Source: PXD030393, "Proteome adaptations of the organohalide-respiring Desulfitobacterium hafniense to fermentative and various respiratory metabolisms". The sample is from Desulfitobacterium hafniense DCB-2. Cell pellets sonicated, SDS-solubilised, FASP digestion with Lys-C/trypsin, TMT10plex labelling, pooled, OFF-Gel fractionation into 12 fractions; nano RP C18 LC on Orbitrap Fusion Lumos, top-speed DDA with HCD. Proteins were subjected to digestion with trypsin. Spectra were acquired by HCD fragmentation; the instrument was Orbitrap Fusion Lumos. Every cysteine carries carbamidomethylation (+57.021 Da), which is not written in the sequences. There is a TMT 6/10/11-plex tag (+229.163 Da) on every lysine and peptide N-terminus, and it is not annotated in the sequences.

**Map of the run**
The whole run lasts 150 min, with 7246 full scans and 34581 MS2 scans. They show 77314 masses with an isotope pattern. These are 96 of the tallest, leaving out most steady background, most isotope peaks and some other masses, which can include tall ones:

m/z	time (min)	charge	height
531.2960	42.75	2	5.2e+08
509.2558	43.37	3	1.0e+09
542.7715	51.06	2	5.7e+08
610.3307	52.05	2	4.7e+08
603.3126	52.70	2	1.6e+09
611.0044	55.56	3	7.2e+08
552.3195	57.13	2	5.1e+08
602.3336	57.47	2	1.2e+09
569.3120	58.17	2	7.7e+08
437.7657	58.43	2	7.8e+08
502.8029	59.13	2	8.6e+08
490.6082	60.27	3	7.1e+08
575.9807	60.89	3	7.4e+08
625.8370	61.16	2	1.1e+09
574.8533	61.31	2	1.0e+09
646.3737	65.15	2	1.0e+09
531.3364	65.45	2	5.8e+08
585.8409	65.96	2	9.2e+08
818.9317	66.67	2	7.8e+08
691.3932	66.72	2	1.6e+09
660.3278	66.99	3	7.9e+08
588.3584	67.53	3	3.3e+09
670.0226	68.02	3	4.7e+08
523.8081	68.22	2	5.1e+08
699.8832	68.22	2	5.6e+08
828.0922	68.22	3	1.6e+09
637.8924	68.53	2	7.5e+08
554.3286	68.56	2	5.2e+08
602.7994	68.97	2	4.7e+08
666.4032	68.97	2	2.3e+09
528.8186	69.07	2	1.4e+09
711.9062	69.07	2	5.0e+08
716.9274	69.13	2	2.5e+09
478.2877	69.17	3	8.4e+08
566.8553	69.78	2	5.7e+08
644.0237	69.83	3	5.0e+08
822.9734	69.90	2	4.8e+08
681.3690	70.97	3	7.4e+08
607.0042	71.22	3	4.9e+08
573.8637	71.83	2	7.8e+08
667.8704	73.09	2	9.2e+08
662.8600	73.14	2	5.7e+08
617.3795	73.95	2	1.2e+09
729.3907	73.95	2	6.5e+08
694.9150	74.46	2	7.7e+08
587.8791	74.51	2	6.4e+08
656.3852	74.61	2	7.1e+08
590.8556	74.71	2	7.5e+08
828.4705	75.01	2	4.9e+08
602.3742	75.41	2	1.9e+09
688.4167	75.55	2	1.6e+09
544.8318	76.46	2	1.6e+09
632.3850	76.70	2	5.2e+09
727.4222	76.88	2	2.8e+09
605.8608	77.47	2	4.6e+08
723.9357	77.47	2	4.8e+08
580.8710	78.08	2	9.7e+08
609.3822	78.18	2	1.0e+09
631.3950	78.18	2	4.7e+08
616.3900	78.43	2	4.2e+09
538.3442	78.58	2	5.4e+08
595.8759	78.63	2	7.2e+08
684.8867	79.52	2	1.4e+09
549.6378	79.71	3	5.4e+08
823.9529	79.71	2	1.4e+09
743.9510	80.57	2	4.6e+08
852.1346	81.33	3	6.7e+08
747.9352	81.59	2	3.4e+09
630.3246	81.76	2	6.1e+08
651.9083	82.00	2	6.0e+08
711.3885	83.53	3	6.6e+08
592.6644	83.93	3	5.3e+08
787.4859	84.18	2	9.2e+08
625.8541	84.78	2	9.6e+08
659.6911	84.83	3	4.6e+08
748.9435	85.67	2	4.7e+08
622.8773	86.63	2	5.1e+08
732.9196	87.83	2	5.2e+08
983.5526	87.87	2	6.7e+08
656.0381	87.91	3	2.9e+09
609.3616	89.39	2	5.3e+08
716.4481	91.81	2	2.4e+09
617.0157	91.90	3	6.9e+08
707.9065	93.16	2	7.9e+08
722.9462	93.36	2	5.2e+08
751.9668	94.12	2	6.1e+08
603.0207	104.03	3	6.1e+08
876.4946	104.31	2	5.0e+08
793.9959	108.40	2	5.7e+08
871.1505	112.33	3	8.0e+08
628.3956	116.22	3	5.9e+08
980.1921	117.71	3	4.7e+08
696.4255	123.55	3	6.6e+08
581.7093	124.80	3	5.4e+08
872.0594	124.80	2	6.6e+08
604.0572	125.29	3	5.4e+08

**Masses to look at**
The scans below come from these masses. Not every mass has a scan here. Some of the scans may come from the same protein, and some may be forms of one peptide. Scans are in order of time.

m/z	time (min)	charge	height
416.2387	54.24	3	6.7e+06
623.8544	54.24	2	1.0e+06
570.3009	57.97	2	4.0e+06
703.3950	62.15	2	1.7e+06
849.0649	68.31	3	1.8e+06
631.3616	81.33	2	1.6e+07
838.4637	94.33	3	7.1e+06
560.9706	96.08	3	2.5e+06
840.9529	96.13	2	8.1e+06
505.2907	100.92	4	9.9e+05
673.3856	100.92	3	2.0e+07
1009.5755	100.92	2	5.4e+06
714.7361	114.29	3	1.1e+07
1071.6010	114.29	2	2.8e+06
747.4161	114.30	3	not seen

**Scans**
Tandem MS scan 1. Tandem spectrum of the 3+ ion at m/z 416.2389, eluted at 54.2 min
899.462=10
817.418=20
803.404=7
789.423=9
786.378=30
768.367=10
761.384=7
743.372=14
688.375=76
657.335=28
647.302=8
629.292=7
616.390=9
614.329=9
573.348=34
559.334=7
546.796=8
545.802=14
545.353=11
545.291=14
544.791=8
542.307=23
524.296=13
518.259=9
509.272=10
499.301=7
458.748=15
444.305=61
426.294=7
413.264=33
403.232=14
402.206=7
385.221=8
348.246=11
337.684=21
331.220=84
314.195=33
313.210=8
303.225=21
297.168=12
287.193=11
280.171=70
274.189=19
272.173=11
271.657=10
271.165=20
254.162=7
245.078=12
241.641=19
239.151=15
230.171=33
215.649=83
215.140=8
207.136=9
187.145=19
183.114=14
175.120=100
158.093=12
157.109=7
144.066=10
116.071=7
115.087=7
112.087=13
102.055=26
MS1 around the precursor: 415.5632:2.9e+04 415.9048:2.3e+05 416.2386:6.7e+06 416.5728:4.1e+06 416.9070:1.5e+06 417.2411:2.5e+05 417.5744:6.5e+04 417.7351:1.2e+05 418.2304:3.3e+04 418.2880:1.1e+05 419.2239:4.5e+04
Leading candidate: TIEDEVRR
Estimated confidence: 0.98
Source protein: Transcriptional regulator, TetR family (Dhaf_4522, B8FWM5)
Ions assigned:
175.120 y(1)
215.649 y(3)²⁺
559.334 y(4)
280.171 y(4)²⁺
337.684 y(5)²⁺
803.404 y(6)
402.206 y(6)²⁺
458.748 y(7)²⁺
331.220 b(1)
444.305 b(2)
573.348 b(3)
688.375 b(4)
817.418 b(5)
157.109 y(1)-H2O
158.093 y(1)-NH3
313.210 y(2)-H2O
314.195 y(2)-NH3
413.264 y(3)-NH3
207.136 y(3)-NH3²⁺
542.307 y(4)-NH3
271.165 y(4)-H2O²⁺
271.657 y(4)-NH3²⁺
657.335 y(5)-NH3
786.378 y(6)-NH3
899.462 y(7)-NH3
426.294 b(2)-H2O
303.225 a(1)
545.353 a(3)
789.423 a(5)
245.078 int(ED)
385.221 int(EVR)
102.055 immonium E
112.087 immonium R-NH3
230.171 tag ion

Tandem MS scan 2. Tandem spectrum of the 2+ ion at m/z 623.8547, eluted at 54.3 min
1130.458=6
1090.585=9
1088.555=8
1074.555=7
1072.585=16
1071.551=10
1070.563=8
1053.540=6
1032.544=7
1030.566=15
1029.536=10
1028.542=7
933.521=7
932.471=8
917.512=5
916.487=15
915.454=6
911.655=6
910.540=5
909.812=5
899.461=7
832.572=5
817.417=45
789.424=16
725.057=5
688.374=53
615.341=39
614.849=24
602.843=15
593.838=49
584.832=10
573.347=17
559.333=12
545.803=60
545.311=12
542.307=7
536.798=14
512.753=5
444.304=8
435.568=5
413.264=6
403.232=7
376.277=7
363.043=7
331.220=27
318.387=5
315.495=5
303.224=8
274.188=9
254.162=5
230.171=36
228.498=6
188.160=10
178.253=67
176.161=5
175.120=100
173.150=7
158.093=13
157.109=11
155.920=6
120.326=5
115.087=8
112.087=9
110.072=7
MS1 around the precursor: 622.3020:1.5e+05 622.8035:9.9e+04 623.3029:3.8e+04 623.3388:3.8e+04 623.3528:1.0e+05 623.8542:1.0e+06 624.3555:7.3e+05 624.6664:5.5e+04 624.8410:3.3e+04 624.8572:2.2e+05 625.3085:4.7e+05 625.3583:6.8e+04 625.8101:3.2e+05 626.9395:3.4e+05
The same neutral mass as scan 1, at another charge and at about the same time. The peaks in common include scan 1's b(1), b(2), b(3), b(4), b(5), y(1) and y(4).
Leading candidate: TIEDEVRR
Estimated confidence: 0.99
Source protein: Transcriptional regulator, TetR family (Dhaf_4522, B8FWM5)
Ions assigned:
175.120 y(1)
559.333 y(4)
331.220 b(1)
444.304 b(2)
573.347 b(3)
688.374 b(4)
817.417 b(5)
916.487 b(6)
1072.585 b(7)
536.798 b(7)²⁺
157.109 y(1)-H2O
158.093 y(1)-NH3
413.264 y(3)-NH3
542.307 y(4)-NH3
899.461 y(7)-NH3
303.224 a(1)
789.424 a(5)
614.849 p-H2O²⁺
615.341 p-NH3²⁺
112.087 immonium R-NH3
230.171 tag ion

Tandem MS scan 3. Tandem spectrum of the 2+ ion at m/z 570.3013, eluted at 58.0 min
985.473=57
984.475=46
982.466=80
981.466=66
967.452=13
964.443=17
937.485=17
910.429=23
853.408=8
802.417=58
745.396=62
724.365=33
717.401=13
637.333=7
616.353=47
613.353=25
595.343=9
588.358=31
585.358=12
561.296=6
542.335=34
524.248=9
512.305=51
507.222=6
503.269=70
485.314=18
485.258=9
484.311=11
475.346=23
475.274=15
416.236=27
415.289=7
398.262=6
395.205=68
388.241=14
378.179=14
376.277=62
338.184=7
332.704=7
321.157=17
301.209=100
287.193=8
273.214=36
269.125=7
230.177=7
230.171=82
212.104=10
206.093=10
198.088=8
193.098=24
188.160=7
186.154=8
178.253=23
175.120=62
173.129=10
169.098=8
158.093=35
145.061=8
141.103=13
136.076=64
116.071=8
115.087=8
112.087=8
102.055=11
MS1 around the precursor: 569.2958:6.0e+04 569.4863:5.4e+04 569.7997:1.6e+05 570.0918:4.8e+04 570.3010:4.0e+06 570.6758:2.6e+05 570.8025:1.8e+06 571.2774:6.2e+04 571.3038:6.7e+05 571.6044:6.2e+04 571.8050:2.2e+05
Leading candidate: GESIEGYR
Estimated confidence: 0.99
Source protein: DUF362 domain-containing protein (Dhaf_0920, B8FY96)
Ions assigned:
175.120 y(1)
338.184 y(2)
395.205 y(3)
524.248 y(4)
637.333 y(5)
724.365 y(6)
853.408 y(7)
287.193 b(1)
416.236 b(2)
503.269 b(3)
616.353 b(4)
745.396 b(5)
802.417 b(6)
158.093 y(1)-NH3
321.157 y(2)-NH3
378.179 y(3)-NH3
507.222 y(4)-NH3
485.258 b(3)-H2O
388.241 a(2)
475.274 a(3)
588.358 a(4)
717.401 a(5)
561.296 p-H2O²⁺
102.055 immonium E
112.087 immonium R-NH3
136.076 immonium Y
230.171 tag ion

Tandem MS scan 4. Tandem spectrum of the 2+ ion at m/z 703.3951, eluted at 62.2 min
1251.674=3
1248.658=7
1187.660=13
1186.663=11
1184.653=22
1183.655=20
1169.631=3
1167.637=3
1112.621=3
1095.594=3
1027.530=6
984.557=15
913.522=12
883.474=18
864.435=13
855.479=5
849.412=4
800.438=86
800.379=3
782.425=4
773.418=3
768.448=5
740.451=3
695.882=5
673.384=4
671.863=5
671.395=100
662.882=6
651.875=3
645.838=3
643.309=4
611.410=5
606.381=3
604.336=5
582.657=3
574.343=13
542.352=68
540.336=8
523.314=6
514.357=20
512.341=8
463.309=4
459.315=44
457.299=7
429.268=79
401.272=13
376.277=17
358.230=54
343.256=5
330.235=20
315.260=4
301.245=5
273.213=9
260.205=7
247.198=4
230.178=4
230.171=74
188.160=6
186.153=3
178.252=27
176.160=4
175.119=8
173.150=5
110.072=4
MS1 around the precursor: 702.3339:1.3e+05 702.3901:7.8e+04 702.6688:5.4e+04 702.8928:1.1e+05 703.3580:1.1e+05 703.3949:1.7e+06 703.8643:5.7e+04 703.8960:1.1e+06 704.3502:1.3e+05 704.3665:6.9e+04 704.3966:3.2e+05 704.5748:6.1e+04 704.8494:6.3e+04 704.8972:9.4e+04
Leading candidate: QALPEDM[+15.9949]K
Estimated confidence: 0.99
Source protein: Transcriptional regulator, TetR family (Dhaf_4522, B8FWM5)
Ions assigned:
376.277 y(1)
523.314 y(2)
864.435 y(5)
358.230 b(1)
429.268 b(2)
542.352 b(3)
768.448 b(5)
883.474 b(6)
459.315 y(2)-CH4SO
574.343 y(3)-CH4SO
800.438 y(5)-CH4SO
913.522 y(6)-CH4SO
984.557 y(7)-CH4SO
330.235 a(1)
401.272 a(2)
514.357 a(3)
740.451 a(5)
855.479 a(6)
671.395 p-CH4SO²⁺
230.171 tag ion

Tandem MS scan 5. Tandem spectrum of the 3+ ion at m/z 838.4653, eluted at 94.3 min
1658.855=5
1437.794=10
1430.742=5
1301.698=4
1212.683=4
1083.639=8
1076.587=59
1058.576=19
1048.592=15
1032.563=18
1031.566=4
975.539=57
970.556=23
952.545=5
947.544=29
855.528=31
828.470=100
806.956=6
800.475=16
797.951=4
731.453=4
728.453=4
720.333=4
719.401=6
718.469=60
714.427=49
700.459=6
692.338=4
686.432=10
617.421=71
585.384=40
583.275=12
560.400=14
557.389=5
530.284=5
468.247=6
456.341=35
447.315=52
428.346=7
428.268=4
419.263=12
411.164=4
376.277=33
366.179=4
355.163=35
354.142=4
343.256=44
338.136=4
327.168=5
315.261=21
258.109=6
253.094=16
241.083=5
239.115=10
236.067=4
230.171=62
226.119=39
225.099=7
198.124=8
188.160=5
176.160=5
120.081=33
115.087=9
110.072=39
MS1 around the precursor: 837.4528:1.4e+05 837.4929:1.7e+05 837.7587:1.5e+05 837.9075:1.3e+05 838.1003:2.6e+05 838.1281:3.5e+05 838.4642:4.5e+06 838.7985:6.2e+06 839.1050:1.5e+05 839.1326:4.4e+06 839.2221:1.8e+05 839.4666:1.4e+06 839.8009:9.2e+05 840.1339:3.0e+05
Leading candidate: LIEENFTPQEIDHTGIAK
Estimated confidence: 0.99
Source protein: Transcriptional regulator, TetR family (Dhaf_4522, B8FWM5)
Ions assigned:
376.277 y(1)
447.315 y(2)
560.400 y(3)
617.421 y(4)
718.469 y(5)
855.528 y(6)
428.268 y(6)²⁺
970.556 y(7)
1083.639 y(8)
1212.683 y(9)
1437.794 y(11)
719.401 y(11)²⁺
343.256 b(1)
456.341 b(2)
585.384 b(3)
714.427 b(4)
828.470 b(5)
975.539 b(6)
1076.587 b(7)
1301.698 b(9)
1430.742 b(10)
1658.855 b(12)
700.459 y(5)-H2O
419.263 y(6)-H2O²⁺
952.545 y(7)-H2O
1058.576 b(7)-H2O
315.261 a(1)
428.346 a(2)
557.389 a(3)
686.432 a(4)
800.475 a(5)
947.544 a(6)
1048.592 a(7)
198.124 int(PQ-CO)
225.099 int(DH-CO)
226.119 int(PQ)
239.115 int(HT)
253.094 int(DH)
258.109 int(QE)
327.168 int(TPQ)
354.142 int(DHT)
355.163 int(PQE)
366.179 int(IDH)
411.164 int(DHTG)
468.247 int(PQEI)
583.275 int(PQEID)
720.333 int(PQEIDH)
110.072 immonium H
120.081 immonium F
230.171 tag ion

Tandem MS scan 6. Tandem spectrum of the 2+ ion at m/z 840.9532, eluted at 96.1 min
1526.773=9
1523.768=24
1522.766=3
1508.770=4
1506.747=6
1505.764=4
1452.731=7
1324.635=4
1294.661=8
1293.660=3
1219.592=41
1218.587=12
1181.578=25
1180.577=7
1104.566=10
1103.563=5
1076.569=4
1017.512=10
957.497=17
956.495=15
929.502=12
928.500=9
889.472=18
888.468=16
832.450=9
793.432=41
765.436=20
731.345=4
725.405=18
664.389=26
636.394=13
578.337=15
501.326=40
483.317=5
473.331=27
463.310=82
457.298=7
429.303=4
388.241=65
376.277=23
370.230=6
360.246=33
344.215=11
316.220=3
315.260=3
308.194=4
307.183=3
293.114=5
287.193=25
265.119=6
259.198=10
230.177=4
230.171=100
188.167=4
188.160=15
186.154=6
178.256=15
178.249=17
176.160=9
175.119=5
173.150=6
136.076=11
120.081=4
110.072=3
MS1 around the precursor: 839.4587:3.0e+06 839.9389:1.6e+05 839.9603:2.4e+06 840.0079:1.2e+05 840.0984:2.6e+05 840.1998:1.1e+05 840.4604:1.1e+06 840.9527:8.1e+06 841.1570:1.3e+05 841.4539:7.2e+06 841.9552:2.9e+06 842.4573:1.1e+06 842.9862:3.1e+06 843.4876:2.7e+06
Leading candidate: GTIYEYFDSK
Estimated confidence: 0.99
Source protein: Transcriptional regulator, TetR family (Dhaf_4522, B8FWM5)
Ions assigned:
376.277 y(1)
463.310 y(2)
578.337 y(3)
725.405 y(4)
888.468 y(5)
1017.512 y(6)
1180.577 y(7)
1293.660 y(8)
287.193 b(1)
388.241 b(2)
501.326 b(3)
664.389 b(4)
793.432 b(5)
956.495 b(6)
1103.563 b(7)
1218.587 b(8)
370.230 b(2)-H2O
483.317 b(3)-H2O
259.198 a(1)
360.246 a(2)
473.331 a(3)
636.394 a(4)
765.436 a(5)
928.500 a(6)
265.119 int(YE-CO)
293.114 int(YE)
120.081 immonium F
136.076 immonium Y
230.171 tag ion
957.497 b(6) M+1

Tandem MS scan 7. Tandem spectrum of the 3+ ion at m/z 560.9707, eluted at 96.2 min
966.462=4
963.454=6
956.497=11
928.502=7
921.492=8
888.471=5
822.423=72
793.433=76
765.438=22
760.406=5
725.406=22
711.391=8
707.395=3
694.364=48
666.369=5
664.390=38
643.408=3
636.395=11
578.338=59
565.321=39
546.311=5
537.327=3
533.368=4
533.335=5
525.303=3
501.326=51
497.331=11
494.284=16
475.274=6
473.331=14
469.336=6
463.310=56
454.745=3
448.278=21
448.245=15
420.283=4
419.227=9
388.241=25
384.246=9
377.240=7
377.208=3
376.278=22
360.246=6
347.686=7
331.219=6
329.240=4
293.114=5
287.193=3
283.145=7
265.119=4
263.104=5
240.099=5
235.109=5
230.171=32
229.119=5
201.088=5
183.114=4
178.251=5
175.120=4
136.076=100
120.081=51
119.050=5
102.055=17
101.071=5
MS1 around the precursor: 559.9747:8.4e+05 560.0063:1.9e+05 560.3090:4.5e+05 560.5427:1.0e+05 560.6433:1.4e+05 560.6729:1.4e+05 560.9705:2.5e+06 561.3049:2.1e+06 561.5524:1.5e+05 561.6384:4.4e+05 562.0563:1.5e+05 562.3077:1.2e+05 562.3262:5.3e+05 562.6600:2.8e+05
The same neutral mass as scan 6, in a different charge state and at about the same time. Recurring here: that scan's b(4), b(5), b(6), y(1), y(2), y(3), y(4) and y(5).
Leading candidate: GTIYEYFDSK
Estimated confidence: 0.99
Source protein: Transcriptional regulator, TetR family (Dhaf_4522, B8FWM5)
Ions assigned:
376.278 y(1)
463.310 y(2)
578.338 y(3)
725.406 y(4)
888.471 y(5)
287.193 b(1)
388.241 b(2)
501.326 b(3)
664.390 b(4)
793.433 b(5)
956.497 b(6)
707.395 y(4)-H2O
360.246 a(2)
473.331 a(3)
636.395 a(4)
765.438 a(5)
928.502 a(6)
235.109 int(FD-CO)
263.104 int(FD)
265.119 int(YE-CO)
293.114 int(YE)
102.055 immonium E
120.081 immonium F
136.076 immonium Y
230.171 tag ion

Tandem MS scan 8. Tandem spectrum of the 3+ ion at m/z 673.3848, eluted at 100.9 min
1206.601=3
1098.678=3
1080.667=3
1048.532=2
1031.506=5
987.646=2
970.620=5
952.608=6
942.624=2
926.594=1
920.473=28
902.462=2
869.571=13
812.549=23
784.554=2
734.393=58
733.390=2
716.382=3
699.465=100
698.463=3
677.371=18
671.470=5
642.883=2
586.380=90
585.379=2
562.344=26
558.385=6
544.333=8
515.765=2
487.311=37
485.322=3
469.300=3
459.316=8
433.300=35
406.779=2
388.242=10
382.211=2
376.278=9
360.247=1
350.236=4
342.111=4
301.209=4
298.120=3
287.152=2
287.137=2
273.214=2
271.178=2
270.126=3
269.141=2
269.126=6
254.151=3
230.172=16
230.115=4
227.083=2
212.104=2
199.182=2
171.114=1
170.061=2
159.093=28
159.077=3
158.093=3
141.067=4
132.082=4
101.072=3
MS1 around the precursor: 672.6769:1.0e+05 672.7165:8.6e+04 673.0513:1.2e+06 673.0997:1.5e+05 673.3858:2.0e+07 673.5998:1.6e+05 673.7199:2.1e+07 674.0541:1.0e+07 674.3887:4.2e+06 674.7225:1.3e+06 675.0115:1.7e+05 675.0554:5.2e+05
Leading candidate: ASVVLIGTQWGDEGK
Estimated confidence: 0.99
Source protein: Adenylosuccinate synthetase (purA, B8G0I5)
Ions assigned:
376.278 y(1)
433.300 y(2)
562.344 y(3)
677.371 y(4)
734.393 y(5)
920.473 y(6)
1048.532 y(7)
1206.601 y(9)
301.209 b(1)
388.242 b(2)
487.311 b(3)
586.380 b(4)
699.465 b(5)
812.549 b(6)
869.571 b(7)
970.620 b(8)
1098.678 b(9)
544.333 y(3)-H2O
716.382 y(5)-H2O
902.462 y(6)-H2O
1031.506 y(7)-NH3
515.765 y(7)-H2O²⁺
469.300 b(3)-H2O
952.608 b(8)-H2O
1080.667 b(9)-H2O
273.214 a(1)
360.247 a(2)
459.316 a(3)
558.385 a(4)
671.470 a(5)
784.554 a(6)
942.624 a(8)
141.067 int(GT-H2O)
159.077 int(GT)
171.114 int(IG)
212.104 int(TQ-H2O)
230.115 int(TQ)
269.126 int(GTQ-H2O)
287.137 int(GTQ)
101.072 immonium Q
159.093 immonium W
230.172 tag ion

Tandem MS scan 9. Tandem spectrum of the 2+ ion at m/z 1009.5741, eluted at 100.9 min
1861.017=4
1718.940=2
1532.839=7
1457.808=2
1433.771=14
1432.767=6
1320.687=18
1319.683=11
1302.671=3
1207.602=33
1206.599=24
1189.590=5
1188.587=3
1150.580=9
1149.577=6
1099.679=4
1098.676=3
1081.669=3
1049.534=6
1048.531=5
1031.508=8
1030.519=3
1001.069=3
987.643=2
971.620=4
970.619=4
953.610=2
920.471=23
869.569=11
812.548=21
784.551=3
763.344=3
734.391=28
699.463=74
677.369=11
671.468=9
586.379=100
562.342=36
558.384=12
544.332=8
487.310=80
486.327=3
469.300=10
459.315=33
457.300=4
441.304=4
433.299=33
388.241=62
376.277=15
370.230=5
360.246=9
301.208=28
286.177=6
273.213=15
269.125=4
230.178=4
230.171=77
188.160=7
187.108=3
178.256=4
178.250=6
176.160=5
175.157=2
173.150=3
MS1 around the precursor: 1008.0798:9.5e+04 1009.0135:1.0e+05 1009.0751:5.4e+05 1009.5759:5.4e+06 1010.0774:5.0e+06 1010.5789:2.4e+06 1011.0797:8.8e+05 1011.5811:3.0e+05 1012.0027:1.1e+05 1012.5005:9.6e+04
Same neutral mass as scan 8, at another charge and at about the same time. Shared peaks include that scan's y(1), y(2), y(3), y(4), y(5), y(6), y(7) and y(9).
Leading candidate: ASVVLIGTQWGDEGK
Estimated confidence: 0.99
Source protein: Adenylosuccinate synthetase (purA, B8G0I5)
Ions assigned:
376.277 y(1)
433.299 y(2)
562.342 y(3)
677.369 y(4)
734.391 y(5)
920.471 y(6)
1048.531 y(7)
1149.577 y(8)
1206.599 y(9)
1319.683 y(10)
1432.767 y(11)
301.208 b(1)
388.241 b(2)
487.310 b(3)
586.379 b(4)
699.463 b(5)
812.548 b(6)
869.569 b(7)
970.619 b(8)
1098.676 b(9)
544.332 y(3)-H2O
1030.519 y(7)-H2O
1031.508 y(7)-NH3
1188.587 y(9)-H2O
370.230 b(2)-H2O
469.300 b(3)-H2O
273.213 a(1)
360.246 a(2)
459.315 a(3)
558.384 a(4)
671.468 a(5)
784.551 a(6)
1001.069 p-NH3²⁺
187.108 int(SV)
286.177 int(SVV)
230.171 tag ion
971.620 b(8) M+1
1049.534 y(7) M+1
1207.602 y(9) M+1

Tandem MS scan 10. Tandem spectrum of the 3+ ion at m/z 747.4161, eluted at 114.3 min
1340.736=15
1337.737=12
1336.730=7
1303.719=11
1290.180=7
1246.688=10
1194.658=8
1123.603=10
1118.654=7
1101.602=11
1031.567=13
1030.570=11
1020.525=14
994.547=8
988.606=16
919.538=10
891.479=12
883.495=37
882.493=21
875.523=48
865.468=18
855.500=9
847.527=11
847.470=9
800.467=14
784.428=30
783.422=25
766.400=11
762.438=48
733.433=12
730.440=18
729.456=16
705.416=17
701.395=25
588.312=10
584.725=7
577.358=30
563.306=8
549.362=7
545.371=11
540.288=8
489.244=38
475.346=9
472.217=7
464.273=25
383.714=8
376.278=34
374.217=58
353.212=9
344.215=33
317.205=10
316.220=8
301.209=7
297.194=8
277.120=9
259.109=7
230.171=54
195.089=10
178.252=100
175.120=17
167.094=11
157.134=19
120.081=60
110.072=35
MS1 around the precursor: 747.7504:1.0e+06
Leading candidate: SFIQGLIEEGHVLVN[+0.9840]GAAR
Estimated confidence: 0.99
Source protein: Pseudouridine synthase (Dhaf_4022, B8FT16)
Ions assigned:
175.120 y(1)
374.217 y(4)
489.244 y(5)
588.312 y(6)
701.395 y(7)
800.467 y(8)
994.547 y(10)
317.205 b(1)
464.273 b(2)
577.358 b(3)
705.416 b(4)
762.438 b(5)
875.523 b(6)
988.606 b(7)
1246.688 b(9)
1303.719 b(10)
472.217 y(5)-NH3
549.362 a(3)
847.527 a(6)
167.094 int(GH-CO)
195.089 int(GH)
110.072 immonium H
120.081 immonium F
230.171 tag ion

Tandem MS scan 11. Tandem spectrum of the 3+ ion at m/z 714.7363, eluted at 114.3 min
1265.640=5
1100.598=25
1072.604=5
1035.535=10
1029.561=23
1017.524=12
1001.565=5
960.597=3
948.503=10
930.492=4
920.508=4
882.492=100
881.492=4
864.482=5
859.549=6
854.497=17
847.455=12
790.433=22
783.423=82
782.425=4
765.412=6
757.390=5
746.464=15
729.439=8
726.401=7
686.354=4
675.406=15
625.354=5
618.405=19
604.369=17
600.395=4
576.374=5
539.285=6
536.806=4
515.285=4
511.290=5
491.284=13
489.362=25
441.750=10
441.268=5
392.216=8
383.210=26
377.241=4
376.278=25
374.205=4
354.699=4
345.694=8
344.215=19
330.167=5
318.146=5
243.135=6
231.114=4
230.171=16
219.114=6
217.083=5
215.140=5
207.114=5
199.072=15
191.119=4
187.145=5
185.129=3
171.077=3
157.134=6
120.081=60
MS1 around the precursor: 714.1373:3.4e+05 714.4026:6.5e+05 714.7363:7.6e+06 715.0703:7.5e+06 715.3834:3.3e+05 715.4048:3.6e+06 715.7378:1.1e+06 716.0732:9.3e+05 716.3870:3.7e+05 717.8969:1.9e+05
Leading candidate: FNLADGTSFTLQELK
Estimated confidence: 0.99
Source protein: Uncharacterized protein (Dhaf_0245, B8G0P4)
Ions assigned:
376.278 y(1)
489.362 y(2)
618.405 y(3)
746.464 y(4)
859.549 y(5)
960.597 y(6)
377.241 b(1)
491.284 b(2)
604.369 b(3)
675.406 b(4)
790.433 b(5)
847.455 b(6)
948.503 b(7)
1035.535 b(8)
600.395 y(3)-H2O
729.439 y(4)-NH3
930.492 b(7)-H2O
1017.524 b(8)-H2O
1265.640 b(10)-H2O
576.374 a(3)
920.508 a(7)
120.081 immonium F
230.171 tag ion

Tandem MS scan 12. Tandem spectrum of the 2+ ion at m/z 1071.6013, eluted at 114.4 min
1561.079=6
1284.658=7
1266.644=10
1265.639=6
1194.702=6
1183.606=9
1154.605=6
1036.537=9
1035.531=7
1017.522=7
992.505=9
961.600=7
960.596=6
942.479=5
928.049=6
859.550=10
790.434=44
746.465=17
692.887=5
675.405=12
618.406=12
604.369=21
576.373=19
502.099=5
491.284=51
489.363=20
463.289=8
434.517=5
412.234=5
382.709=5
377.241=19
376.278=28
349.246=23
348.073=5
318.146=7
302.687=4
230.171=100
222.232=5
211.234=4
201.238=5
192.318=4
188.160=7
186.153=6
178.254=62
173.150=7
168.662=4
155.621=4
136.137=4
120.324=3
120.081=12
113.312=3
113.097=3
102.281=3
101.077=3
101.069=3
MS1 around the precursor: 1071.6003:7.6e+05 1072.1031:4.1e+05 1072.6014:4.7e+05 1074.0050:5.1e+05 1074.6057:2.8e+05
Same neutral mass as scan 11, at another charge and at about the same time. Shared peaks include that scan's b(5), b(8), y(1), y(2), y(3), y(4), y(5) and y(6).
Leading candidate: FNLADGTSFTLQELK
Estimated confidence: 0.99
Source protein: Uncharacterized protein (Dhaf_0245, B8G0P4)
Ions assigned:
376.278 y(1)
489.363 y(2)
618.406 y(3)
746.465 y(4)
859.550 y(5)
960.596 y(6)
1194.702 y(8)
377.241 b(1)
491.284 b(2)
604.369 b(3)
675.405 b(4)
790.434 b(5)
1035.531 b(8)
1017.522 b(8)-H2O
1265.639 b(10)-H2O
349.246 a(1)
463.289 a(2)
576.373 a(3)
120.081 immonium F
230.171 tag ion
961.600 y(6) M+1

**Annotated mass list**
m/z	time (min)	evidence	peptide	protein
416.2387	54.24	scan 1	TIEDEVRR	Transcriptional regulator, TetR family (B8FWM5)
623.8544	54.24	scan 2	TIEDEVRR	Transcriptional regulator, TetR family (B8FWM5)
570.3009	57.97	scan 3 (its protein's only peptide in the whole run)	GESIEGYR	DUF362 domain-containing protein (B8FY96) (rests on one peptide)
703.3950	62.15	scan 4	QALPEDM[+15.9949]K	Transcriptional regulator, TetR family (B8FWM5)
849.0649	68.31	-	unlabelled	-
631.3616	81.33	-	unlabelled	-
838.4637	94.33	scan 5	LIEENFTPQEIDHTGIAK	Transcriptional regulator, TetR family (B8FWM5)
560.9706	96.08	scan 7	GTIYEYFDSK	Transcriptional regulator, TetR family (B8FWM5)
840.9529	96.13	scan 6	GTIYEYFDSK	Transcriptional regulator, TetR family (B8FWM5)
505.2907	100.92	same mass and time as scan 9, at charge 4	ASVVLIGTQWGDEGK	purA
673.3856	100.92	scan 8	ASVVLIGTQWGDEGK	purA
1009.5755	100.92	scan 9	ASVVLIGTQWGDEGK	purA
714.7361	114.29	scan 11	FNLADGTSFTLQELK	Uncharacterized protein (B8G0P4)
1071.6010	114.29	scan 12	FNLADGTSFTLQELK	Uncharacterized protein (B8G0P4)
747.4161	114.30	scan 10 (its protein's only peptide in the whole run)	SFIQGLIEEGHVLVN[+0.9840]GAAR	Pseudouridine synthase (B8FT16) (rests on one peptide)

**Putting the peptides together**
- Scans 1, 2, 4, 5, 6 and 7: 4 peptides of Transcriptional regulator, TetR family (Dhaf_4522, B8FWM5). These scans cover residues 40-49, 107-114, 127-134 and 166-183 of its 191 residues.